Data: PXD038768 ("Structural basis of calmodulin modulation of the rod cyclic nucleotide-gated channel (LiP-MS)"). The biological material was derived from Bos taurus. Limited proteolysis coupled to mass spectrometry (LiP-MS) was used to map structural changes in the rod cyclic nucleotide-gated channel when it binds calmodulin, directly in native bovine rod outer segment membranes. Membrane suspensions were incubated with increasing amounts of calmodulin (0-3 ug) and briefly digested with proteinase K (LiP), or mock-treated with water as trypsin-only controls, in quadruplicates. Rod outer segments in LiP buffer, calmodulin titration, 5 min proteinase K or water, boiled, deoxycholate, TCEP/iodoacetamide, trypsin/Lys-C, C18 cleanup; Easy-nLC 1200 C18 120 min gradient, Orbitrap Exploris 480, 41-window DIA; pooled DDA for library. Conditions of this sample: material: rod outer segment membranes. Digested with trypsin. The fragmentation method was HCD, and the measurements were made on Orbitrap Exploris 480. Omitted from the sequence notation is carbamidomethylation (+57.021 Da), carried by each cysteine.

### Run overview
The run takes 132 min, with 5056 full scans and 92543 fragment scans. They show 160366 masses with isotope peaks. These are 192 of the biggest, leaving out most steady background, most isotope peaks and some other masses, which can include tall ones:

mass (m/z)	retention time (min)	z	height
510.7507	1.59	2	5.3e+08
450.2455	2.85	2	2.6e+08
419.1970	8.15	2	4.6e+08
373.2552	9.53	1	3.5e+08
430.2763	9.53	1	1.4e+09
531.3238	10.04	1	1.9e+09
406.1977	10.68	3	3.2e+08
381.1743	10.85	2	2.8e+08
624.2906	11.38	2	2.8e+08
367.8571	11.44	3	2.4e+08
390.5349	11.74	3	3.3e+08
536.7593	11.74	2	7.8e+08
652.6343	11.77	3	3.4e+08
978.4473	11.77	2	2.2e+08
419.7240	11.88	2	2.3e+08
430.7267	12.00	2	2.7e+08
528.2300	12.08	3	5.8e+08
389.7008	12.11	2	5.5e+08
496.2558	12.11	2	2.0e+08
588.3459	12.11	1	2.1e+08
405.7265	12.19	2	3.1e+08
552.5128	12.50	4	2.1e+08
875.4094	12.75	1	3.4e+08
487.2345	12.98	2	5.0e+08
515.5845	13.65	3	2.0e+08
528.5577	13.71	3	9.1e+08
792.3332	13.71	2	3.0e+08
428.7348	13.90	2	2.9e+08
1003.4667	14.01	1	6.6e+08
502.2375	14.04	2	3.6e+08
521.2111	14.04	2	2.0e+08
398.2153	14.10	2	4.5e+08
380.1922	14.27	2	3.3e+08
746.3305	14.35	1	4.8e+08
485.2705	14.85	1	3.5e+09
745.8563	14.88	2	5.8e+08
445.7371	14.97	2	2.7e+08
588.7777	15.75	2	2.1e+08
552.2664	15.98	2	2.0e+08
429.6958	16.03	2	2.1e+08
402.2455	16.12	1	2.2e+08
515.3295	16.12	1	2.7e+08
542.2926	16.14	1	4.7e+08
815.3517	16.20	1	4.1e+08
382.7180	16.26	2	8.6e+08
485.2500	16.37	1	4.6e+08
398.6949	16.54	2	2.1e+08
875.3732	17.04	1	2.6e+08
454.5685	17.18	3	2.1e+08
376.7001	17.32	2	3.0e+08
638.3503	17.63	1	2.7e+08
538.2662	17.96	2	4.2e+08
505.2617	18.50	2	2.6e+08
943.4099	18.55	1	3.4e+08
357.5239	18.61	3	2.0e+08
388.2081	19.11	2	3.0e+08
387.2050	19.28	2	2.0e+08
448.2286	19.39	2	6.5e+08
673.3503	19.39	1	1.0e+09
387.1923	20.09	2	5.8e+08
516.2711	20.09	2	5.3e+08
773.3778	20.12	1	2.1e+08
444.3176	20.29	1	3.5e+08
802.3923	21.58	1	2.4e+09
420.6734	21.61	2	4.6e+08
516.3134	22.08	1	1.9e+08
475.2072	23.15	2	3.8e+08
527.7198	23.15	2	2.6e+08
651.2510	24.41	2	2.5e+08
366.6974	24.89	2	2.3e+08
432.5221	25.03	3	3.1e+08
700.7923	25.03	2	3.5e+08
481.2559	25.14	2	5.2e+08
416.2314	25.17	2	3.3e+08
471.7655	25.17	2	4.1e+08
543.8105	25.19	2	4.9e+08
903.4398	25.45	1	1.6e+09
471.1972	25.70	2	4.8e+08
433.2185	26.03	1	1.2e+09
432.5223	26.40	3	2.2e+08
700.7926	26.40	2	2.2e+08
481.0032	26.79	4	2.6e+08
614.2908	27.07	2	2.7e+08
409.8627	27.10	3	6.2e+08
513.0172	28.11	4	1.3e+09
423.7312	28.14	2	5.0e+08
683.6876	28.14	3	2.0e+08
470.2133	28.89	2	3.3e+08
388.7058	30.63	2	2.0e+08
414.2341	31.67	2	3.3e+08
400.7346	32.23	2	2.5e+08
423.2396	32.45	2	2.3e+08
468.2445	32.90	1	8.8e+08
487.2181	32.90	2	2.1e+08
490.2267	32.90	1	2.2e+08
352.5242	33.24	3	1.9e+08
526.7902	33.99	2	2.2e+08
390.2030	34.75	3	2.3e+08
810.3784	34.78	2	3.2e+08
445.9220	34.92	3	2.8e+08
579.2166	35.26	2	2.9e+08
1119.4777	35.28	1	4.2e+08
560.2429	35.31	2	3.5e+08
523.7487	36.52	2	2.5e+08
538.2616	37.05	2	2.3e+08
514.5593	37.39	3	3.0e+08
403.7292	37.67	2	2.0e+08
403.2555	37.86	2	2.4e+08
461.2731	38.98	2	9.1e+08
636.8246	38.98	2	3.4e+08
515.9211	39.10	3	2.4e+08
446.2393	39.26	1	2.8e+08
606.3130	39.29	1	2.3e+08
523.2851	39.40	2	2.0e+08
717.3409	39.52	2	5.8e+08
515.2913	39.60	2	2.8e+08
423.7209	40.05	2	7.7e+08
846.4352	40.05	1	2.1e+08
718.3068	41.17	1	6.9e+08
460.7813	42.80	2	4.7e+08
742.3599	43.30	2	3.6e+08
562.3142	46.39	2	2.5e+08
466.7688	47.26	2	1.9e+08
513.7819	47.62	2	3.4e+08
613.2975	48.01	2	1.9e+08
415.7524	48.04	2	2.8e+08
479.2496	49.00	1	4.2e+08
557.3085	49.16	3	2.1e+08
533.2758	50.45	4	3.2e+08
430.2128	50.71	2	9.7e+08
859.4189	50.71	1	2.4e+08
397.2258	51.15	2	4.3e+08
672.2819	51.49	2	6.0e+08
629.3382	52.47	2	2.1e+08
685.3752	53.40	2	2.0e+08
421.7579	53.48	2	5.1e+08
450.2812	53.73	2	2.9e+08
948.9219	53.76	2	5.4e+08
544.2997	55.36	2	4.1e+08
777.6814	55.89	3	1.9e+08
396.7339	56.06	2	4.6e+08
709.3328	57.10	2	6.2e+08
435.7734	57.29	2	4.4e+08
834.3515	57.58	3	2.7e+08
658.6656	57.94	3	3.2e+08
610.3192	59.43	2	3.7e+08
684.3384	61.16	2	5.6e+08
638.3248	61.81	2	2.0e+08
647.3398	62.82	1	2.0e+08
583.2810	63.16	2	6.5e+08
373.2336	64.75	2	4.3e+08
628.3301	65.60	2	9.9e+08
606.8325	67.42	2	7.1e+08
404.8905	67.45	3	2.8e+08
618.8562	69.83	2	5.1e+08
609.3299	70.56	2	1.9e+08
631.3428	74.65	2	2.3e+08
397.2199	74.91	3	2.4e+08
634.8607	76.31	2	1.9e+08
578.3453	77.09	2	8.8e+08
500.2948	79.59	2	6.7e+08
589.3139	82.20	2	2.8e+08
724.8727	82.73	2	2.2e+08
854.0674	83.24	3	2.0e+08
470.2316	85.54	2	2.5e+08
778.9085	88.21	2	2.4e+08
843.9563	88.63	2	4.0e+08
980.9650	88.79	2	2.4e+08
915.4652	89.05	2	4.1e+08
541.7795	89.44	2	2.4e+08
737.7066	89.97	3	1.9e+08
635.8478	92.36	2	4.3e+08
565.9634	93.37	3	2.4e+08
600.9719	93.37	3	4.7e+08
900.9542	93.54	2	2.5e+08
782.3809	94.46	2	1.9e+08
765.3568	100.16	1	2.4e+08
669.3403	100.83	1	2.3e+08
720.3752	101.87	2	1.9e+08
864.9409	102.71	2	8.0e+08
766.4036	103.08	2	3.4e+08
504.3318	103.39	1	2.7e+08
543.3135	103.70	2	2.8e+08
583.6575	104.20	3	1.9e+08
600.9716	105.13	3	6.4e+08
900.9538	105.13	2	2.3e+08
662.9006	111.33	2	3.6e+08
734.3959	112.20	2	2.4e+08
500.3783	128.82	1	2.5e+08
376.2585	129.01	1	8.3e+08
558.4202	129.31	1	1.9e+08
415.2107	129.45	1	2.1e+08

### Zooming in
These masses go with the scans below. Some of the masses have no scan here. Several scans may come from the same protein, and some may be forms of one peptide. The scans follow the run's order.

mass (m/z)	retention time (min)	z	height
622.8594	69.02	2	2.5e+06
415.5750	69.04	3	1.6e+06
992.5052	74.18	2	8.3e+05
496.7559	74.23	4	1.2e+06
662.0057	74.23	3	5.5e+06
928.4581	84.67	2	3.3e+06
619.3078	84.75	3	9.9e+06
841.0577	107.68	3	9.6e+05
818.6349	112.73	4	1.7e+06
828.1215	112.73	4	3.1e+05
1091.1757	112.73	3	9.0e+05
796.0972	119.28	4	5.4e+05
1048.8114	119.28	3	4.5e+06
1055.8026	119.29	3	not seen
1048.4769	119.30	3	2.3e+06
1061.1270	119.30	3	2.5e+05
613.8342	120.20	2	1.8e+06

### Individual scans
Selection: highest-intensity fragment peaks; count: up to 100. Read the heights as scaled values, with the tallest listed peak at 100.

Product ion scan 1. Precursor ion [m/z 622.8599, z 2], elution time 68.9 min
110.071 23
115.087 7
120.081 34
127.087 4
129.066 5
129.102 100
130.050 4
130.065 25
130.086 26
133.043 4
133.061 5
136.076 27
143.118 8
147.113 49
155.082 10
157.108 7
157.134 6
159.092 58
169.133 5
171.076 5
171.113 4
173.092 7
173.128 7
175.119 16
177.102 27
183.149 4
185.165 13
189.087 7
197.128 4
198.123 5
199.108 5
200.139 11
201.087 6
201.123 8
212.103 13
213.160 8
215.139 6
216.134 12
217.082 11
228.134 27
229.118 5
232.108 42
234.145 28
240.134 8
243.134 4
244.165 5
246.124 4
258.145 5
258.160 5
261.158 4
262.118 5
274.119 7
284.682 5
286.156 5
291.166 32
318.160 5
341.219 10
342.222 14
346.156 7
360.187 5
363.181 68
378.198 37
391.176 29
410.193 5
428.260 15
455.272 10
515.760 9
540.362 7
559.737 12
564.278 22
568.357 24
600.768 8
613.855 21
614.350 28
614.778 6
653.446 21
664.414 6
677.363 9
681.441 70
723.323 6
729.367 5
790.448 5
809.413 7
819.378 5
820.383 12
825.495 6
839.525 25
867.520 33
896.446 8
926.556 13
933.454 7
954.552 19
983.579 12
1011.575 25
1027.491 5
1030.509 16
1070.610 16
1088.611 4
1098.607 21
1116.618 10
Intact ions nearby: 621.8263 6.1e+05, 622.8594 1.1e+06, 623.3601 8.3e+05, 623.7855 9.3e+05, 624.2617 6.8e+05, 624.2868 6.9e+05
Ranking:
1. RGQILLWSGSK [99%]
Protein: Rod cGMP-specific 3',5'-cyclic phosphodiesterase subunit alpha (PDE6A, P11541)
Fragment assignments:
  129.102 y1-H2O+
  681.441 b6+
  159.092 immonium W
  147.113 y1+
  378.198 y4+
  867.520 b7+
  291.166 y3+
  614.350 precursor-NH3++
  234.145 y2+
  130.086 y1-NH3+
  1011.575 b9+
  839.525 a7+
  568.357 b5+
  564.278 y5+
  653.446 a6+
  1098.607 b10+
  613.855 precursor-H2O++
  954.552 b8+
  1070.610 a10+
  926.556 a8+
  216.134 y2-H2O+
  983.579 a9+
  455.272 b4+
  677.363 y6+
  540.362 a5+
  664.414 b6-NH3+
  790.448 y7+
  284.682 b5++
  360.187 y4-H2O+
  1088.611 y10+

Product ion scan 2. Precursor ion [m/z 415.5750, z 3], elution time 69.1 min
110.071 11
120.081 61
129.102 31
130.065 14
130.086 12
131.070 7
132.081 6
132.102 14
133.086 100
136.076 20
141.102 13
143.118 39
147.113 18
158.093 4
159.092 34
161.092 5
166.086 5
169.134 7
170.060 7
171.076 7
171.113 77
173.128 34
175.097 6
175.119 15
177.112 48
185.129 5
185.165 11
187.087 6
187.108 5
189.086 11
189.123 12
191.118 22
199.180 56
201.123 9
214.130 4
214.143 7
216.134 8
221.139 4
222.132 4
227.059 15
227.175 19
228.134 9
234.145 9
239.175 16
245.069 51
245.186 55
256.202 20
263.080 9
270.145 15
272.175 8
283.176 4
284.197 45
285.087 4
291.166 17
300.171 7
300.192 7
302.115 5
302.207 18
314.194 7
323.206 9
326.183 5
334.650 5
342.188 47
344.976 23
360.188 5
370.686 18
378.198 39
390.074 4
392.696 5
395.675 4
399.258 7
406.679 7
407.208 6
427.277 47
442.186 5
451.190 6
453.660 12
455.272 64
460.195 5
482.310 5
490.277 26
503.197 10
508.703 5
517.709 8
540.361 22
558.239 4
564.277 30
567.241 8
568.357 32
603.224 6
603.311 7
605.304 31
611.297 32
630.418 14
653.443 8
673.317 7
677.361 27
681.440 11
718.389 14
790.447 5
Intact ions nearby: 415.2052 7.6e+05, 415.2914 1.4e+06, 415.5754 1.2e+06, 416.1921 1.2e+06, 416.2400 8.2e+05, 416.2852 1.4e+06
The same neutral mass as scan 1, in a different charge state and at about the same time. Shared peaks include that scan's b6+, y1+, y2+, y3+, y4+, y5+, y6+ and y7+.
Ranking:
1. RGQILLWSGSK [99%]
Protein: Rod cGMP-specific 3',5'-cyclic phosphodiesterase subunit alpha (PDE6A, P11541)
Fragment assignments:
  455.272 b4+
  342.188 b3+
  427.277 a4+
  378.198 y4+
  159.092 immonium W
  568.357 b5+
  129.102 y1-H2O+
  564.277 y5+
  677.361 y6+
  540.361 a5+
  147.113 y1+
  291.166 y3+
  130.086 y1-NH3+
  681.440 b6+
  234.145 y2+
  653.443 a6+
  216.134 y2-H2O+
  314.194 a3+
  360.188 y4-H2O+
  790.447 y7+
  214.130 b2+

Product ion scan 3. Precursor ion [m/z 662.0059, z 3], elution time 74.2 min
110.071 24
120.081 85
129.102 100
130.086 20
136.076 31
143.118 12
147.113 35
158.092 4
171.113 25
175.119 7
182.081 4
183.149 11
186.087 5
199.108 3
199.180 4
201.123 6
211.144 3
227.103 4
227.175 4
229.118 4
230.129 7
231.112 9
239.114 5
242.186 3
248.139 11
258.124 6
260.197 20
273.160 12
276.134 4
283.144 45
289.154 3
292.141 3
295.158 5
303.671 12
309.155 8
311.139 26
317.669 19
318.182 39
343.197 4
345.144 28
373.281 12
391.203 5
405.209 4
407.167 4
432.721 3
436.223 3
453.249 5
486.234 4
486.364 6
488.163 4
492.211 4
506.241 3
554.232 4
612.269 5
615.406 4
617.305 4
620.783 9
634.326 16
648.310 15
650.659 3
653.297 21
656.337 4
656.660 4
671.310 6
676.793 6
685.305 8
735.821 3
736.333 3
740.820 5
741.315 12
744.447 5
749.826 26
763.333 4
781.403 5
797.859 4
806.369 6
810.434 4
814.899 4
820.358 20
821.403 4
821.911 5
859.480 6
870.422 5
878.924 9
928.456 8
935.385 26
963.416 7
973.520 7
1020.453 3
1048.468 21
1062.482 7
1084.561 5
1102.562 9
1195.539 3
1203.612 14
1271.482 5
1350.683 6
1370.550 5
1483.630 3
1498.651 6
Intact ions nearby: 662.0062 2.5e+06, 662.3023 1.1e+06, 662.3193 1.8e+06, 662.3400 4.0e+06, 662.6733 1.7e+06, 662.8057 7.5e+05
Ranking:
1. KVDGPHFTENDEEILLK [99%]
Protein: Rod cGMP-specific 3',5'-cyclic phosphodiesterase subunit alpha (PDE6A, P11541)
Fragment assignments:
  129.102 y1-H2O+
  120.081 immonium F
  147.113 y1+
  749.826 b13++
  110.071 immonium H
  130.086 y1-NH3+
  260.197 y2+
  317.669 b6++
  634.326 b6+
  1203.612 y10+
  741.315 b13-NH3++
  373.281 y3+
  620.783 b11++
  1102.562 y9+
  878.924 y15++
  685.305 b12++
  309.155 b6-NH3++
  928.456 y16++
  973.520 y8+
  859.480 y7+
  1498.651 b13+
  1350.683 y11+
  676.793 b12-NH3++
  806.369 b14++
  486.364 y4+
  740.820 b13-H2O++
  821.911 y14++ isotope
  744.447 y6+
  781.403 b7+
  612.269 b11-NH3++
  1084.561 y9-H2O+
  391.203 b7++
  488.163 int(ENDE)
  407.167 int(DGPH)
  821.403 y14++
  617.305 b6-NH3+
  492.211 int(FTEN)
  615.406 y5+
  199.180 int(IL-CO)
  227.175 int(IL)
  797.859 b14-NH3++
  343.197 b3+
  242.186 y2-H2O+
  432.721 b8-H2O++
  292.141 int(GPH)
  211.144 b2-NH3+

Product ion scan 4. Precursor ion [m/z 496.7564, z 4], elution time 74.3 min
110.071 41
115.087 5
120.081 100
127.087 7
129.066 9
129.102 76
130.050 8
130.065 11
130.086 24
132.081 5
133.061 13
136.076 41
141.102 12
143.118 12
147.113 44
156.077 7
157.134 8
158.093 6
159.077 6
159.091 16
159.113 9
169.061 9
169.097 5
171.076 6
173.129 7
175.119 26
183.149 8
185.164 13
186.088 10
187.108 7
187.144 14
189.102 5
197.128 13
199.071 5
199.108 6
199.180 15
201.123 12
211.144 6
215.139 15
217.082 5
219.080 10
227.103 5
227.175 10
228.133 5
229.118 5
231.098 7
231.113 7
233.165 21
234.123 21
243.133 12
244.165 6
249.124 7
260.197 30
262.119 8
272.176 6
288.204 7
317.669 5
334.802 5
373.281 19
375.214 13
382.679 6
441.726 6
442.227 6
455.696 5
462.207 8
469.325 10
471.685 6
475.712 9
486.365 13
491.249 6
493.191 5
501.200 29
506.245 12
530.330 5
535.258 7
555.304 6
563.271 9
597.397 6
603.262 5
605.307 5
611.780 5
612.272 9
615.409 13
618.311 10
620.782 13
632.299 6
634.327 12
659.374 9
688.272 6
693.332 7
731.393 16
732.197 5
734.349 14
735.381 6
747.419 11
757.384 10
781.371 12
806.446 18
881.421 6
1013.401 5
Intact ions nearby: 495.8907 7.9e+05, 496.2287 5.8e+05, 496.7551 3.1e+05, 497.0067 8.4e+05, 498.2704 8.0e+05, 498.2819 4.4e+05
Same neutral mass as scan 3, at another charge and at about the same time. The peaks in common include scan 3's b6+, b6++, b11++, y1+, y2+, y3+, y4+ and y5+.
Ranking:
1. KVDGPHFTENDEEILLK [99%]
Protein: Rod cGMP-specific 3',5'-cyclic phosphodiesterase subunit alpha (PDE6A, P11541)
Fragment assignments:
  120.081 immonium F
  129.102 y1-H2O+
  147.113 y1+
  110.071 immonium H
  260.197 y2+
  130.086 y1-NH3+
  373.281 y3+
  187.144 y3++
  620.782 b11++
  486.365 y4+
  615.409 y5+
  506.245 b9++
  634.327 b6+
  563.271 b10++
  612.272 b11-NH3++
  441.726 b8++
  442.227 b8++ isotope
  211.144 b2-NH3+
  597.397 y5-H2O+
  317.669 b6++
  611.780 b11-H2O++

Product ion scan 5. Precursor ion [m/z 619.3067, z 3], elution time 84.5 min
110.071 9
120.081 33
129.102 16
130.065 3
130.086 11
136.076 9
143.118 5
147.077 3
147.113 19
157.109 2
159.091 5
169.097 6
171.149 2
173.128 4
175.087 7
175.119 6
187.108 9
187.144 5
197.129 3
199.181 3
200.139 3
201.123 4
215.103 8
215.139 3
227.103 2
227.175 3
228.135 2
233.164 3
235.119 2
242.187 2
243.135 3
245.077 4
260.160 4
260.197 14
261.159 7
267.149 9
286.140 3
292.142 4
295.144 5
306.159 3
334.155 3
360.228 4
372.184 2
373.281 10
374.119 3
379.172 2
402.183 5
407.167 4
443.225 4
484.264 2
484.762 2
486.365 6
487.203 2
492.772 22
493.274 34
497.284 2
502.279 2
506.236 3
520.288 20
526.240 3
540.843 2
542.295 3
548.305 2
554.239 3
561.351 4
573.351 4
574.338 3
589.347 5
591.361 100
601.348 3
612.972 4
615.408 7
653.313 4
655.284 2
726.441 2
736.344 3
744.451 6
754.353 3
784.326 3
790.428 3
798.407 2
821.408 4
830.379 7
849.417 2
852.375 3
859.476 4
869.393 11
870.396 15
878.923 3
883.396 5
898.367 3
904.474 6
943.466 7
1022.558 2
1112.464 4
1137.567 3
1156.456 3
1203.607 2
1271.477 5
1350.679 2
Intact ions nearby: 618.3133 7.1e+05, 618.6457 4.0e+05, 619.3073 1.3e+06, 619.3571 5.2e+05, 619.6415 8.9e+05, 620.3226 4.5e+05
Compared with scan 3, this peptide measures about 128.10 Da lighter. The peaks in common include that scan's y4+, y5+, y6+, y7+, y10+, y11+, y14++ and y15++. Shifted by that mass: that scan's b3+ to 215.103 (b2+ here), b6+ to 506.236 (b5+ here).
Ranking:
1. VDGPHFTENDEEILLK [99%]
Protein: Rod cGMP-specific 3',5'-cyclic phosphodiesterase subunit alpha (PDE6A, P11541)
Fragment assignments:
  120.081 immonium F
  147.113 y1+
  129.102 y1-H2O+
  260.197 y2+
  130.086 y1-NH3+
  373.281 y3+
  187.108 a2+
  110.071 immonium H
  215.103 b2+
  615.408 y5+
  486.365 y4+
  744.451 y6+
  883.396 b8+
  187.144 y3++
  859.476 y7+
  292.142 int(GPH)
  821.408 y14++
  1112.464 b10+
  407.167 int(DGPH)
  754.353 b7+
  878.923 y15++
  736.344 b7-H2O+
  374.119 int(DEE)
  506.236 b5+
  1203.607 y10+
  726.441 y6-H2O+
  487.203 int(DEEI)
  1350.679 y11+
  242.187 y2-H2O+

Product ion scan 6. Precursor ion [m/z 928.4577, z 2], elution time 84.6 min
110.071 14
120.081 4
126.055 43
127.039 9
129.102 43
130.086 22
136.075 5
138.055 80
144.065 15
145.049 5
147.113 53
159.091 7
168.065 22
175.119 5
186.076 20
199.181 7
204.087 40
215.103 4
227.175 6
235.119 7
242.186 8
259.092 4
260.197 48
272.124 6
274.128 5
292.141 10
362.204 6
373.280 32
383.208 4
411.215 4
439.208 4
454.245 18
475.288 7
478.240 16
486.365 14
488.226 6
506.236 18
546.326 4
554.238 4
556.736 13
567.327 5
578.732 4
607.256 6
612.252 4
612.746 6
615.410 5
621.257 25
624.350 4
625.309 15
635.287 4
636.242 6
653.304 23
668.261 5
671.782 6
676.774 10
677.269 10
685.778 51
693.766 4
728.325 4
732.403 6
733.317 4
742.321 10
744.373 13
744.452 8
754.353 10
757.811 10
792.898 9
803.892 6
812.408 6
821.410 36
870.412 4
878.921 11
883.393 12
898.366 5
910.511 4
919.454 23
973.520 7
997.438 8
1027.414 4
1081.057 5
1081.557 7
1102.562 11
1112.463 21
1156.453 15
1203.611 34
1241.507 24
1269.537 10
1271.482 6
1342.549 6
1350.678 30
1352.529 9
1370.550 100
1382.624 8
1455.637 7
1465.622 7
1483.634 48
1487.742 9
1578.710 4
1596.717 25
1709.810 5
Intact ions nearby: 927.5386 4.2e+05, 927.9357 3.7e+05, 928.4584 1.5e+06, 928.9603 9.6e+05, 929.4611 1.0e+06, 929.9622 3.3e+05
Same neutral mass as scan 5, in a different charge state and at about the same time. The peaks in common include that scan's y3+, y4+, y5+, y6+, y10+, y11+, y14++ and y15++.
Ranking:
1. VDGPHFTENDEEILLK [99%]
Protein: Rod cGMP-specific 3',5'-cyclic phosphodiesterase subunit alpha (PDE6A, P11541)
Fragment assignments:
  1370.550 b12+
  147.113 y1+
  685.778 b12++
  260.197 y2+
  1483.634 b13+
  129.102 y1-H2O+
  821.410 y14++
  1203.611 y10+
  373.280 y3+
  1350.678 y11+
  1596.717 b14+
  621.257 b11++
  1241.507 b11+
  919.454 precursor-H2O++
  653.304 b6+
  130.086 y1-NH3+
  1112.463 b10+
  506.236 b5+
  478.240 a5+
  625.309 a6+
  486.365 y4+
  110.071 immonium H
  556.736 b10++
  744.373 y12++
  883.393 b8+
  1102.562 y9+
  878.921 y15++
  677.269 b12-NH3++
  742.321 b13++
  676.774 b12-H2O++
  292.141 int(GPH)
  754.353 b7+
  1352.529 b12-H2O+
  1487.742 y12+
  792.898 y13++
  997.438 b9+
  242.186 y2-H2O+
  744.452 y6+
  199.181 int(IL-CO)
  973.520 y8+
  1455.637 a13+
  235.119 int(PH)
  1465.622 b13-H2O+
  612.746 b11-NH3++
  227.175 int(IL)
  272.124 b3+
  488.226 b5-H2O+
  1342.549 a12+
  812.408 y14-H2O++
  1709.810 b15+
  615.410 y5+
  612.252 b11-H2O++
  439.208 int(GPHF)
  259.092 int(EE)
  215.103 b2+
  870.412 y15-NH3++
  1578.710 b14-H2O+
  733.317 b13-H2O++
  120.081 immonium F

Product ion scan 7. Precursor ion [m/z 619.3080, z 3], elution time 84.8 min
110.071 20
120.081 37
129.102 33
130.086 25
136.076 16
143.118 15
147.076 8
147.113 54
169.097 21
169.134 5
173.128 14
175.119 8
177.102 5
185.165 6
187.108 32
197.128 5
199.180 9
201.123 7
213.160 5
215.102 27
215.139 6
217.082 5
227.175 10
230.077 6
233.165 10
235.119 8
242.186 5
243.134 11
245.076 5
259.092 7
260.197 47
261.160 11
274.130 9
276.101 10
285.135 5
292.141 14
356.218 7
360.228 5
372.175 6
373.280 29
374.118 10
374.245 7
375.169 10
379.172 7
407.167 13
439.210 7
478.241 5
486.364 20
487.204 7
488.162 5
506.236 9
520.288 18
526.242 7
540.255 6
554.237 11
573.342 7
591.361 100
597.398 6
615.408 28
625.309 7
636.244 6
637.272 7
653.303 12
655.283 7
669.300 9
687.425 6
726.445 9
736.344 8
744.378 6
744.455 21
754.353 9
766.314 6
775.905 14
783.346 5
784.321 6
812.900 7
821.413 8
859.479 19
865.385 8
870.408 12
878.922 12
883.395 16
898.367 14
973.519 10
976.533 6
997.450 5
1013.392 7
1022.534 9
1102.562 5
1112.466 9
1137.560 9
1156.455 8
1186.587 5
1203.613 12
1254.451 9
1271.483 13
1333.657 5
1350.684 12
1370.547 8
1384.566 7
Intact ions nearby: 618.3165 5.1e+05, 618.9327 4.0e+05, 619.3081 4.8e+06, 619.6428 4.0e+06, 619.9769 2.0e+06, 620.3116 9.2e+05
The same neutral mass as scan 6, at another charge and at about the same time. Recurring here: that scan's y6+, y8+, y9+, y10+, y11+, y12++, y14++ and y15++.
Ranking:
1. VDGPHFTENDEEILLK [99%]
Protein: Rod cGMP-specific 3',5'-cyclic phosphodiesterase subunit alpha (PDE6A, P11541)
Fragment assignments:
  147.113 y1+
  260.197 y2+
  120.081 immonium F
  129.102 y1-H2O+
  187.108 a2+
  373.280 y3+
  615.408 y5+
  215.102 b2+
  130.086 y1-NH3+
  744.455 y6+
  486.364 y4+
  110.071 immonium H
  859.479 y7+
  883.395 b8+
  292.141 int(GPH)
  407.167 int(DGPH)
  1350.684 y11+
  1203.613 y10+
  870.408 y15-NH3++
  878.922 y15++
  653.303 b6+
  243.134 int(EI)
  374.118 int(DEE)
  227.175 int(IL)
  973.519 y8+
  1112.466 b10+
  506.236 b5+
  726.445 y6-H2O+
  199.180 int(IL-CO)
  754.353 b7+
  736.344 b7-H2O+
  1370.547 b12+
  865.385 b8-H2O+
  821.413 y14++
  235.119 int(PH)
  259.092 int(EE)
  625.309 a6+
  812.900 y14-NH3++
  356.218 int(EIL)
  439.210 int(GPHF)
  487.204 int(DEEI)
  372.175 int(EEI)
  744.378 y12++
  215.139 int(EI-CO)
  230.077 int(ND)
  597.398 y5-H2O+
  1186.587 y10-NH3+
  285.135 int(HF)
  245.076 int(DE)
  217.082 int(DE-CO)
  1333.657 y11-NH3+
  488.162 int(ENDE)
  478.241 a5+
  1102.562 y9+
  242.186 y2-H2O+

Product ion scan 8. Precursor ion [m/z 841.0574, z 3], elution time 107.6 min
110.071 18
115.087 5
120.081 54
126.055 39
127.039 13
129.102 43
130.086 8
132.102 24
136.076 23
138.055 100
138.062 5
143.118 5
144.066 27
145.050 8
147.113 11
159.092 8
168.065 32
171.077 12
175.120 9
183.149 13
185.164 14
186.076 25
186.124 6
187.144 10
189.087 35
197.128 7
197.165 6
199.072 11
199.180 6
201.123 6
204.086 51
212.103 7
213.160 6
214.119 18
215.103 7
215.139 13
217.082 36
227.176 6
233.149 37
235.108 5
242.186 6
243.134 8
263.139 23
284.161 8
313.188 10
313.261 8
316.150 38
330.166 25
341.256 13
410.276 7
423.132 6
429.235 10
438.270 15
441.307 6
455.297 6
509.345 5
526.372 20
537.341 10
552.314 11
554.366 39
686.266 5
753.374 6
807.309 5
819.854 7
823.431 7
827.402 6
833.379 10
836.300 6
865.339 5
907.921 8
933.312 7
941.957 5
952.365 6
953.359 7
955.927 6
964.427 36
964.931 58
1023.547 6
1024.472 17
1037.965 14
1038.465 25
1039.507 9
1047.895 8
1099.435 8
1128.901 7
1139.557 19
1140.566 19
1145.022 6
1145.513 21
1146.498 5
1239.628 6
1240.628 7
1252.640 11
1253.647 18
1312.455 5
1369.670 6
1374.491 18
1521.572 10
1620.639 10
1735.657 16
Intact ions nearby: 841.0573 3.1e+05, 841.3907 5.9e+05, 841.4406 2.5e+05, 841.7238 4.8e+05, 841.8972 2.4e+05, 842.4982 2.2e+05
Ranking:
1. KIVNVPNTEEDEHFCDFVDTL [99%]
Protein: Rod cGMP-specific 3',5'-cyclic phosphodiesterase subunit alpha (PDE6A, P11541)
Fragment assignments:
  964.931 b16++ isotope
  120.081 immonium F
  554.366 b5+
  316.150 int(VDT)
  233.149 y2+
  964.427 b16++
  330.166 y3-H2O+
  1038.465 b17++ isotope
  132.102 y1+
  526.372 a5+
  110.071 immonium H
  438.270 b4-NH3+
  1037.965 b17++
  215.139 y2-H2O+
  341.256 b3+
  537.341 b5-NH3+
  429.235 y4-H2O+
  313.188 int(VNV)
  313.261 a3+
  1240.628 b11+ isotope
  242.186 b2+
  455.297 b4+
  423.132 int(FCD)
  1239.628 b11+
  955.927 b16-NH3++
  753.374 b13++
  1145.022 b19++
  686.266 int(PNTEED)

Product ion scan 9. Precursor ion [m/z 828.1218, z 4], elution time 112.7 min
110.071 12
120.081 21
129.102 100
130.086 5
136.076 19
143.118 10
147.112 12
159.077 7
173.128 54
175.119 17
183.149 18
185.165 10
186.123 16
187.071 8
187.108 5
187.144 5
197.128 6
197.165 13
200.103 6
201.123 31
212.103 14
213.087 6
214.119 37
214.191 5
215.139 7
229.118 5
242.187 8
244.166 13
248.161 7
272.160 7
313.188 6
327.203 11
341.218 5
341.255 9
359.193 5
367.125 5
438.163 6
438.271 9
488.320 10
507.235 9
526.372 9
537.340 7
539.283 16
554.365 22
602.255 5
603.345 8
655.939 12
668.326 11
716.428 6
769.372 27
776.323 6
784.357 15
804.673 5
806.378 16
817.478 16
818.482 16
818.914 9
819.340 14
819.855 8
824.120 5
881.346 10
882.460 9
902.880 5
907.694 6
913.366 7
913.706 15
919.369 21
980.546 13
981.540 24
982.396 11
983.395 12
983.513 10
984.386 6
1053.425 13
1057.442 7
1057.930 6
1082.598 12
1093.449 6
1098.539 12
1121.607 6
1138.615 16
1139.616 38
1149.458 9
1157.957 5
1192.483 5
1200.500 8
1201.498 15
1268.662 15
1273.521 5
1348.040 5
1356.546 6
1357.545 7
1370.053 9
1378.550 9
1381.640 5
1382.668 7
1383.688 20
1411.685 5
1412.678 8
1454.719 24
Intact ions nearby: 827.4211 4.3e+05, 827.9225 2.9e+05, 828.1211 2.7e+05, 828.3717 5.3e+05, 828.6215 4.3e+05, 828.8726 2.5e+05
Relative to scan 8, the neutral mass is about 788.31 Da heavier. The peaks in common include that scan's b2+, b3+ and b5+.
Ranking:
1. KIVNVPNTEEDEHFCDFVDTLTEYQTK with a potassium ion in place of a proton (+37.956 Da) (unlocalised) [90%]
Protein: Rod cGMP-specific 3',5'-cyclic phosphodiesterase subunit alpha (PDE6A, P11541)
Fragment assignments:
  129.102 y1-H2O+
  769.372 y6+
  554.365 b5+
  120.081 immonium F
  919.369 y22+++
  136.076 immonium Y
  539.283 y4+
  655.939 b16+++
  147.112 y1+
  983.395 b16++
  1098.539 y9+
  110.071 immonium H
  327.203 int(IVN)
  668.326 y5+
  983.513 y8+
  1149.458 y18-NH3++
  438.271 b4-NH3+
  1378.550 y22++
  341.255 b3+
  1370.053 y22-NH3++
  882.460 y7+
  526.372 a5+
  242.187 b2+
  248.161 y2+
  537.340 b5-NH3+
  313.188 int(VNV)
  1093.449 y17++
  776.323 b19+++
  214.191 a2+
  902.880 y14++
  359.193 y3-NH3+
  130.086 y1-NH3+
  1157.957 y18++

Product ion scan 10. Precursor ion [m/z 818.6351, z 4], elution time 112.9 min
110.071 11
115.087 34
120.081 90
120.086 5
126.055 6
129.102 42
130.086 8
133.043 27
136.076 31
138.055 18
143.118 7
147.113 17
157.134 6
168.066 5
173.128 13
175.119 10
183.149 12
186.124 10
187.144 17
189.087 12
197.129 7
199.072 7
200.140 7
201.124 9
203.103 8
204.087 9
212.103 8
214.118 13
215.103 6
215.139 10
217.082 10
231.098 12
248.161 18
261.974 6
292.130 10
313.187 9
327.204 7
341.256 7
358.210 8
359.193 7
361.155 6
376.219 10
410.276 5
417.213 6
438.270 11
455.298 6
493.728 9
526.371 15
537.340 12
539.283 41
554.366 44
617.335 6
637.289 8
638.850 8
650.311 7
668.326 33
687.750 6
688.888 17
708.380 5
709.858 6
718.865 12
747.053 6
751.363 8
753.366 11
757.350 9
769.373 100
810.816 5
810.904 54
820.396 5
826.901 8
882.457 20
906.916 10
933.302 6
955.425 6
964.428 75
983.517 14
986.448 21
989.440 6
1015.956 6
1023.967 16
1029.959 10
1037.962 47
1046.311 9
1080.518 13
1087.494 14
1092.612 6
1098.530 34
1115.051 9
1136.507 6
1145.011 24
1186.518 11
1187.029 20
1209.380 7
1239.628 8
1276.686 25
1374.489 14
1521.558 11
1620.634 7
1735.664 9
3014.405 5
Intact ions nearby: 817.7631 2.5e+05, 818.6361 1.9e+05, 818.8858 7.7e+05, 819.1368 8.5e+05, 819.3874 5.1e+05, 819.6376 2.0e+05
Compared with scan 9, the neutral mass is about 37.95 Da lighter. The peaks in common include that scan's b5+, y1+, y2+, y4+, y5+, y6+, y7+ and y9+. Moved by the same mass, divided by the ion's charge: scan 9's b16++ to 964.428.
Ranking:
1. KIVNVPNTEEDEHFCDFVDTLTEYQTK [99%]
Protein: Rod cGMP-specific 3',5'-cyclic phosphodiesterase subunit alpha (PDE6A, P11541)
Fragment assignments:
  769.373 y6+
  120.081 immonium F
  964.428 b16++
  1037.962 b17++
  554.366 b5+
  129.102 y1-H2O+
  539.283 y4+
  1098.530 y9+
  668.326 y5+
  136.076 immonium Y
  133.043 immonium C(cam)
  1145.011 b19++
  1187.029 b20-NH3++
  882.457 y7+
  248.161 y2+
  147.113 y1+
  187.144 int(TL-CO)
  526.371 a5+
  1087.494 b18++
  214.118 int(VN)
  1080.518 y9-H2O+
  231.098 int(TE)
  537.340 b5-NH3+
  189.087 int(DT-CO)
  110.071 immonium H
  753.366 b13++
  438.270 b4-NH3+
  217.082 int(DT)
  906.916 b15++
  215.139 int(TL)
  186.124 int(VN-CO)
  376.219 y3+
  292.130 int(YQ)
  313.187 int(VNV)
  212.103 int(PN)
  1239.628 b11+
  751.363 y6-H2O+
  826.901 b14++
  358.210 y3-H2O+
  203.103 int(TE-CO)
  130.086 y1-NH3+
  359.193 y3-NH3+
  197.129 int(VP)
  199.072 int(DT-H2O)
  650.311 y5-H2O+
  327.204 int(IVN)
  341.256 b3+
  955.425 b16-H2O++
  455.298 b4+
  1136.507 b19-NH3++
  215.103 int(VD)

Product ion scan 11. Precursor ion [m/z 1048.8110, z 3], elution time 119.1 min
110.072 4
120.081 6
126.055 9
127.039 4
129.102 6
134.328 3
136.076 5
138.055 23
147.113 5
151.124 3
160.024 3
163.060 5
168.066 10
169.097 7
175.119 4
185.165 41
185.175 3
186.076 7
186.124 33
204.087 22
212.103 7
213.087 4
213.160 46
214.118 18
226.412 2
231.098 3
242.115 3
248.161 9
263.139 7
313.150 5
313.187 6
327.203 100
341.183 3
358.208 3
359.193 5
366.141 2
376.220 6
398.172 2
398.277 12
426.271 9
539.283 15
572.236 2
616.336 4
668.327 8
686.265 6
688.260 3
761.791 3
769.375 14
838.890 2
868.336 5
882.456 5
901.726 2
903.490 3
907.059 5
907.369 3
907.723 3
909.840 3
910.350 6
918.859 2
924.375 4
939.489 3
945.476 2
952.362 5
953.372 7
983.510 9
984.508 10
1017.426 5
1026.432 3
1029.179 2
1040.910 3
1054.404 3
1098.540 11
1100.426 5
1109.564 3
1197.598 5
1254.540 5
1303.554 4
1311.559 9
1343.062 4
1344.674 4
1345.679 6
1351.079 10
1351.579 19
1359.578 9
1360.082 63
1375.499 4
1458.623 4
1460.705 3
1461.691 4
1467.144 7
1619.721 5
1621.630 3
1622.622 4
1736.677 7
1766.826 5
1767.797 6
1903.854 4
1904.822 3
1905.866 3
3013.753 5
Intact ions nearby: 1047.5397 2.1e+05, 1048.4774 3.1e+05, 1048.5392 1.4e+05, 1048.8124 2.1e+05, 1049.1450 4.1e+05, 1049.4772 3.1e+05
Ranking:
1. IVNVPNTEEDEHFCDFVDTLTEYQTK isolated at M+1 [90%]
2. IVNVPN[+0.9840]TEEDEHFCDFVDTLTEYQTK [10%]
Deamidation and a 13C precursor both add about 1 Da.
Protein: Rod cGMP-specific 3',5'-cyclic phosphodiesterase subunit alpha (PDE6A, P11541)
Fragment assignments, assuming the first:
  327.203 b3+
  1360.082 y22++ isotope
  213.160 b2+
  185.165 a2+
  186.124 int(VN-CO)
  1351.579 y22-NH3++ isotope
  214.118 int(VN)
  539.283 y4+
  769.375 y6+
  398.277 a4+
  1098.540 y9+
  984.508 y8+ isotope
  1351.079 y22-NH3++
  248.161 y2+
  1359.578 y22++
  983.510 y8+
  426.271 b4+
  668.327 y5+
  212.103 int(PN)
  1345.679 y11+ isotope
  129.102 y1-H2O+
  686.265 int(PNTEED)
  376.220 y3+
  120.081 immonium F
  313.187 int(VNV)
  147.113 y1+
  1197.598 y10+
  882.456 y7+
  313.150 int(PNT)
  136.076 immonium Y
  359.193 y3-NH3+
  1619.721 y13+
  110.072 immonium H
  1344.674 y11+
  213.087 int(TE-H2O)
  1903.854 y15+
  358.208 y3-H2O+
  231.098 int(TE)

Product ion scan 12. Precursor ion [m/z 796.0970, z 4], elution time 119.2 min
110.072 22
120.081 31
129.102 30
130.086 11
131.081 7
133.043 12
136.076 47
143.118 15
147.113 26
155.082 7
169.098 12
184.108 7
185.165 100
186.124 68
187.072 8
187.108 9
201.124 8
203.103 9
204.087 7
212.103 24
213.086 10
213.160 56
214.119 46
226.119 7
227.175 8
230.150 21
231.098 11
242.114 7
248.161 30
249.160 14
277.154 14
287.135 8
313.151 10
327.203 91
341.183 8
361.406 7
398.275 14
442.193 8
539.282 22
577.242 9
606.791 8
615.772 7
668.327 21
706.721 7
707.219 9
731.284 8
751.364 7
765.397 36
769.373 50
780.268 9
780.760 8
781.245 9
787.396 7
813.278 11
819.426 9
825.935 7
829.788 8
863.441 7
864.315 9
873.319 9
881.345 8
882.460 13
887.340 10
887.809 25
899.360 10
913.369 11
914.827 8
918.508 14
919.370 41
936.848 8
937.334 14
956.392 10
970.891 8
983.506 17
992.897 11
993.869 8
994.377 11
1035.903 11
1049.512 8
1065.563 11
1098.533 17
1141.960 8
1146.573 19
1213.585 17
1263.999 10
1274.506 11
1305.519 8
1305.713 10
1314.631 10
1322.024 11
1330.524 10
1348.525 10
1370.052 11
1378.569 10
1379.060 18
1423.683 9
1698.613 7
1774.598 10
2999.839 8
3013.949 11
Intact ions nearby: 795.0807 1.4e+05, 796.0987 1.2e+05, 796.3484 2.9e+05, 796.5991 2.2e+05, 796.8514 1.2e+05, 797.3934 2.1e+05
Against scan 10, the neutral mass is about 90.15 Da lighter. Recurring here: scan 10's y1+, y2+, y4+, y5+, y6+, y7+ and y9+. Moved by the same mass, divided by the ion's charge: that scan's b17++ to 992.897 (b16++ here).
Ranking:
1. IVNVPNTEEDEHFCDFVDTLTEYQTK and a calcium ion in place of two protons (+37.947 Da), position not fixed by the fragments [90%]
Protein: Rod cGMP-specific 3',5'-cyclic phosphodiesterase subunit alpha (PDE6A, P11541)
Fragment assignments:
  185.165 a2+
  327.203 b3+
  186.124 int(VN-CO)
  213.160 b2+
  769.373 y6+
  136.076 immonium Y
  214.119 int(VN)
  120.081 immonium F
  248.161 y2+
  129.102 y1-H2O+
  147.113 y1+
  212.103 int(PN)
  110.072 immonium H
  539.282 y4+
  668.327 y5+
  230.150 y2-H2O+
  1379.060 y22++ isotope
  1098.533 y9+
  983.506 y8+
  882.460 y7+
  133.043 immonium C(cam)
  231.098 int(TE)
  130.086 y1-NH3+
  992.897 b16++
  1370.052 y22-NH3++
  1263.999 y20-H2O++
  313.151 int(PNT)
  213.086 int(TE-H2O)
  1378.569 y22++
  203.103 int(TE-CO)
  1141.960 b19-NH3++
  184.108 int(PN-CO)
  751.364 y6-H2O+

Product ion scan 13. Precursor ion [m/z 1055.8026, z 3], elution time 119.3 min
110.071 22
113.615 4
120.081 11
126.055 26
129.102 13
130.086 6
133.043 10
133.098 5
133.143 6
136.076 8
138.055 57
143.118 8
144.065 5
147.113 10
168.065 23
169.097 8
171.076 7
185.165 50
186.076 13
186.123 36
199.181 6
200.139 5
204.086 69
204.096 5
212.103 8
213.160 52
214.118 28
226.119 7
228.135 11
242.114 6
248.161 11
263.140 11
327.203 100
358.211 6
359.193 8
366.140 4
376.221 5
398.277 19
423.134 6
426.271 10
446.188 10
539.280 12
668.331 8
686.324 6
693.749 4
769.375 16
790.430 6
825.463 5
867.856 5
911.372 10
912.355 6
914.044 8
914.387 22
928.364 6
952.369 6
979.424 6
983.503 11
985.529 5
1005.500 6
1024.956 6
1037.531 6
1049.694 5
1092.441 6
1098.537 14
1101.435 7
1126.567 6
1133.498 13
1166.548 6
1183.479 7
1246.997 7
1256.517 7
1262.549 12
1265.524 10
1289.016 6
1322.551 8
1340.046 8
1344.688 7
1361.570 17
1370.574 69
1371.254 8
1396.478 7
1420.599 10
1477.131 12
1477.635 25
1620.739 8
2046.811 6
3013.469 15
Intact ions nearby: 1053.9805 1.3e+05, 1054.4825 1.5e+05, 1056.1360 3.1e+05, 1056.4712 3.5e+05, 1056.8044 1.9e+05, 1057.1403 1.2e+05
Compared with scan 12, this peptide measures about 15.97 Da lighter. Shared peaks include scan 12's b3+, y1+, y2+, y4+, y5+, y6+, y8+ and y9+. Moved by the same mass, divided by the ion's charge: scan 12's y22++ to 1370.574.
Ranking:
1. IVNVPNTEEDEHFCDFVDTLTEYQTK plus a sodium ion in place of a proton (+21.982 Da), site not determined [90%]
Protein: Rod cGMP-specific 3',5'-cyclic phosphodiesterase subunit alpha (PDE6A, P11541)
Fragment assignments:
  327.203 b3+
  1370.574 y22++
  213.160 b2+
  185.165 a2+
  186.123 int(VN-CO)
  214.118 int(VN)
  1477.635 y24++ isotope
  110.071 immonium H
  398.277 a4+
  1361.570 y22-H2O++
  769.375 y6+
  1098.537 y9+
  129.102 y1-H2O+
  1133.498 b10+
  1262.549 b11+
  1477.131 y24++
  539.280 y4+
  983.503 y8+
  120.081 immonium F
  248.161 y2+
  147.113 y1+
  426.271 b4+
  133.043 immonium C(cam)
  911.372 b15++
  212.103 int(PN)
  136.076 immonium Y
  668.331 y5+
  359.193 y3-NH3+
  1344.688 y11+
  1256.517 y20-NH3++
  423.134 int(FCD)
  358.211 y3-H2O+
  130.086 y1-NH3+
  376.221 y3+

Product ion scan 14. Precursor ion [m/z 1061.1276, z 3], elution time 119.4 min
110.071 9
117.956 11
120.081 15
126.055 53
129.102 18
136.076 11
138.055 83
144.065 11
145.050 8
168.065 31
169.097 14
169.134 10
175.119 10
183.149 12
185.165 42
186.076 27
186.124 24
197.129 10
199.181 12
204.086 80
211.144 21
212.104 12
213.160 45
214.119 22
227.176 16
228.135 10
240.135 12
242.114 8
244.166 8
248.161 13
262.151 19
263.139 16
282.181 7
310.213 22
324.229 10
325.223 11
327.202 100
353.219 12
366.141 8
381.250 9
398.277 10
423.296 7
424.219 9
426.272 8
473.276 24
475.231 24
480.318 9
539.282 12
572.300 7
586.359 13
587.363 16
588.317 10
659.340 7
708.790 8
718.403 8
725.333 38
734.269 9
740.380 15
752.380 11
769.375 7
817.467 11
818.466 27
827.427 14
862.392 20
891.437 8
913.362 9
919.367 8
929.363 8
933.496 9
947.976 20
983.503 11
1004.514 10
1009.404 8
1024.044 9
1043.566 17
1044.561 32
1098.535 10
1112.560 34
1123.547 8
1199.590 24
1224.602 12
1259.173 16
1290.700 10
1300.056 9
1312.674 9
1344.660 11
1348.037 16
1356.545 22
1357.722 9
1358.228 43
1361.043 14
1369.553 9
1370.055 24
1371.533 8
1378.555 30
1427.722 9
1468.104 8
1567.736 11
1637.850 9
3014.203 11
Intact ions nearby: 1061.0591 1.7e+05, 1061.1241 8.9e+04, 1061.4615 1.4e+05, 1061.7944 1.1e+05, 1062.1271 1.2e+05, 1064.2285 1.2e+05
Ranking:
1. IVNVPNTEEDEHFCDFVDTLTEYQTK with a potassium ion in place of a proton (+37.956 Da); the site is not settled [40%]
Protein: Rod cGMP-specific 3',5'-cyclic phosphodiesterase subunit alpha (PDE6A, P11541), if the peptide is right
Fragment assignments:
  327.202 b3+
  213.160 b2+
  185.165 a2+
  1378.555 y22++
  1370.055 y22-NH3++
  129.102 y1-H2O+
  120.081 immonium F
  248.161 y2+
  539.282 y4+
  1344.660 y11+
  136.076 immonium Y
  983.503 y8+
  398.277 a4+
  1098.535 y9+
  1369.553 y22-H2O++
  110.071 immonium H
  426.272 b4+
  919.367 b15++
  769.375 y6+

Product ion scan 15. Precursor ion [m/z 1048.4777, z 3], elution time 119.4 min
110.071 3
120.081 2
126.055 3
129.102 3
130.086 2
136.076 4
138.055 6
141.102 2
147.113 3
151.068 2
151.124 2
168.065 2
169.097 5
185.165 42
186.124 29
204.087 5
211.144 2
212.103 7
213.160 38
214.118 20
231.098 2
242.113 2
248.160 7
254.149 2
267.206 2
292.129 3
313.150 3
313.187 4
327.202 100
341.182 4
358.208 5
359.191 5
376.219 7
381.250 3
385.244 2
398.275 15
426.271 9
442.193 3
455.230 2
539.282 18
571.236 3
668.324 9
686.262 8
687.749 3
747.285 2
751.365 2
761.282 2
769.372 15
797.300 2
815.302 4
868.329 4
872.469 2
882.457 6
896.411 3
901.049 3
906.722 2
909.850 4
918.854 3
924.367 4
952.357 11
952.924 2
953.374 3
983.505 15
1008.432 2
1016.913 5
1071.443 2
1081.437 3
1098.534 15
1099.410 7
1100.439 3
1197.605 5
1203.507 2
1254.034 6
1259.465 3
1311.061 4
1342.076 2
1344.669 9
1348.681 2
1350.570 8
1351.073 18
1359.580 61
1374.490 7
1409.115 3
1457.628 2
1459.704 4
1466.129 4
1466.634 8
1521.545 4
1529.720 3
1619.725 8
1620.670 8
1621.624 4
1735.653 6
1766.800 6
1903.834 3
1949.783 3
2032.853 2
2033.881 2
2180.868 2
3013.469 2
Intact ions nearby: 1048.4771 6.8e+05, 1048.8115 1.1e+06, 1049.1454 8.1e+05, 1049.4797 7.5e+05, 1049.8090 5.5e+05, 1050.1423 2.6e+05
Against scan 13, this peptide measures about 21.97 Da lighter. Shared peaks include that scan's y2+, y3+, y4+, y5+, y6+, y8+, y9+ and y11+. Shifted by that mass, divided by the ion's charge: that scan's y22++ to 1359.580, y24++ to 1466.129.
Ranking:
1. IVNVPNTEEDEHFCDFVDTLTEYQTK [99%]
Protein: Rod cGMP-specific 3',5'-cyclic phosphodiesterase subunit alpha (PDE6A, P11541)
Fragment assignments:
  327.202 b3+
  1359.580 y22++
  185.165 a2+
  213.160 b2+
  186.124 int(VN-CO)
  214.118 int(VN)
  539.282 y4+
  1351.073 y22-NH3++
  398.275 a4+
  769.372 y6+
  983.505 y8+
  1098.534 y9+
  426.271 b4+
  668.324 y5+
  1344.669 y11+
  686.262 int(PNTEED)
  1350.570 y22-H2O++
  1466.634 y24++ isotope
  1619.725 y13+
  376.219 y3+
  212.103 int(PN)
  248.160 y2+
  1766.800 y14+
  882.457 y7+
  1254.034 y20++
  1197.605 y10+
  358.208 y3-H2O+
  359.191 y3-NH3+
  1311.061 y21++
  313.187 int(VNV)
  1459.704 y12+
  1466.129 y24++
  136.076 immonium Y
  313.150 int(PNT)
  442.193 int(PNTE)
  110.071 immonium H
  571.236 int(PNTEE)
  129.102 y1-H2O+
  1409.115 y23++
  147.113 y1+
  292.129 int(YQ)
  231.098 int(TE)
  130.086 y1-NH3+
  1203.507 y19++
  120.081 immonium F
  1008.432 y16-NH3++
  751.365 y6-H2O+
  1457.628 y24-NH3++

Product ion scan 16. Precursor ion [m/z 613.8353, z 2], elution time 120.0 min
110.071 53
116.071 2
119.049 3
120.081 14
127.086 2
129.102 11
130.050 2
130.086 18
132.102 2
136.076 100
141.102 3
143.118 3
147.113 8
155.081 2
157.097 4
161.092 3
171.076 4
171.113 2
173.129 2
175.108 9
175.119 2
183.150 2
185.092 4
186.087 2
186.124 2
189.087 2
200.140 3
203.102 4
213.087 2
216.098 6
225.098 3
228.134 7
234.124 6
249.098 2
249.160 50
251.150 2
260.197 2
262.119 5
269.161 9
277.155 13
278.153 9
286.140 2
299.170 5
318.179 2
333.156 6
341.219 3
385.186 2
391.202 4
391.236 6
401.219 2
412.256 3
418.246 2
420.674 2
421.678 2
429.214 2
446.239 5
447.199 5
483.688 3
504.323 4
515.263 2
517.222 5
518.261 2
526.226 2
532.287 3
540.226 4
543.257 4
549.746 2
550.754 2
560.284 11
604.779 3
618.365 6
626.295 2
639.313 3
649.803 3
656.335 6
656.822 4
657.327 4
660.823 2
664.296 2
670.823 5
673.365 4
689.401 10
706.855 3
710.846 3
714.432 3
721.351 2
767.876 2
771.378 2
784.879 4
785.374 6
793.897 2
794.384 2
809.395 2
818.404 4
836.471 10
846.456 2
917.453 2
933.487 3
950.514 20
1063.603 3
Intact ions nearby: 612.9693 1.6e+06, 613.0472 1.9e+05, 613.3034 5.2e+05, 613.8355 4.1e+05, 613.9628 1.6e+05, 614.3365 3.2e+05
Ranking:
1. YLNFANLIMK [99%]
Protein: Rod cGMP-specific 3',5'-cyclic phosphodiesterase subunit alpha (PDE6A, P11541)
Fragment assignments:
  136.076 immonium Y
  249.160 a2+
  950.514 y8+
  130.086 y1-NH3+
  120.081 immonium F
  277.155 b2+
  129.102 y1-H2O+
  689.401 y6+
  836.471 y7+
  278.153 y2+
  147.113 y1+
  228.134 int(LN)
  234.124 int(NF-CO)
  333.156 int(NFA)
  618.365 y5+
  391.236 y3+
  299.170 int(ANL)
  262.119 int(NF)
  447.199 int(NFAN)
  446.239 int(LNFA)
  391.202 b3+
  504.323 y4+
  1063.603 y9+
  412.256 int(ANLI)
  200.140 int(LN-CO)
  341.219 int(NLI)
  933.487 y8-NH3+
  186.087 int(AN)

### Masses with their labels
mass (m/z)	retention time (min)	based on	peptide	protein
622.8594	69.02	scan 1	RGQILLWSGSK	PDE6A
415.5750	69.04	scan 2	RGQILLWSGSK	PDE6A
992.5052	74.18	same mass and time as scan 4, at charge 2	KVDGPHFTENDEEILLK	PDE6A
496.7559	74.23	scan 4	KVDGPHFTENDEEILLK	PDE6A
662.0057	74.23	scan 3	KVDGPHFTENDEEILLK	PDE6A
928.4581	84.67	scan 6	VDGPHFTENDEEILLK	PDE6A
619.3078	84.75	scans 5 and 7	VDGPHFTENDEEILLK	PDE6A
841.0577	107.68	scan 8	KIVNVPNTEEDEHFCDFVDTL	PDE6A
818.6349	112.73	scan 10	KIVNVPNTEEDEHFCDFVDTLTEYQTK	PDE6A
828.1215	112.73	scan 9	KIVNVPNTEEDEHFCDFVDTLTEYQTK and a potassium ion in place of a proton (+37.956 Da), position not fixed by the fragments	PDE6A
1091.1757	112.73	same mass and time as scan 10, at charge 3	KIVNVPNTEEDEHFCDFVDTLTEYQTK	PDE6A
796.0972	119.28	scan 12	IVNVPNTEEDEHFCDFVDTLTEYQTK, carrying a calcium ion in place of two protons (+37.947 Da) at an undetermined site	PDE6A
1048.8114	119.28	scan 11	IVNVPNTEEDEHFCDFVDTLTEYQTK isolated at M+1	PDE6A
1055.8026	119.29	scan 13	IVNVPNTEEDEHFCDFVDTLTEYQTK with a sodium ion in place of a proton (+21.982 Da) (unlocalised)	PDE6A
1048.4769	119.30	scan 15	IVNVPNTEEDEHFCDFVDTLTEYQTK	PDE6A
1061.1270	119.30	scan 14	IVNVPNTEEDEHFCDFVDTLTEYQTK, carrying a potassium ion in place of a proton (+37.956 Da) at an undetermined site (only a guess)	PDE6A, if the peptide is right
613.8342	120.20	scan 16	YLNFANLIMK	PDE6A

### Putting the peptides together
- Scans 1, 2, 3, 4, 5, 6, 7, 8, 9, 10, 11, 12, 13, 15 and 16: 7 peptides of Rod cGMP-specific 3',5'-cyclic phosphodiesterase subunit alpha (PDE6A, P11541). These scans cover residues 149-175, 197-223 and 237-247 of its 859 residues. Scan 14 may belong here too.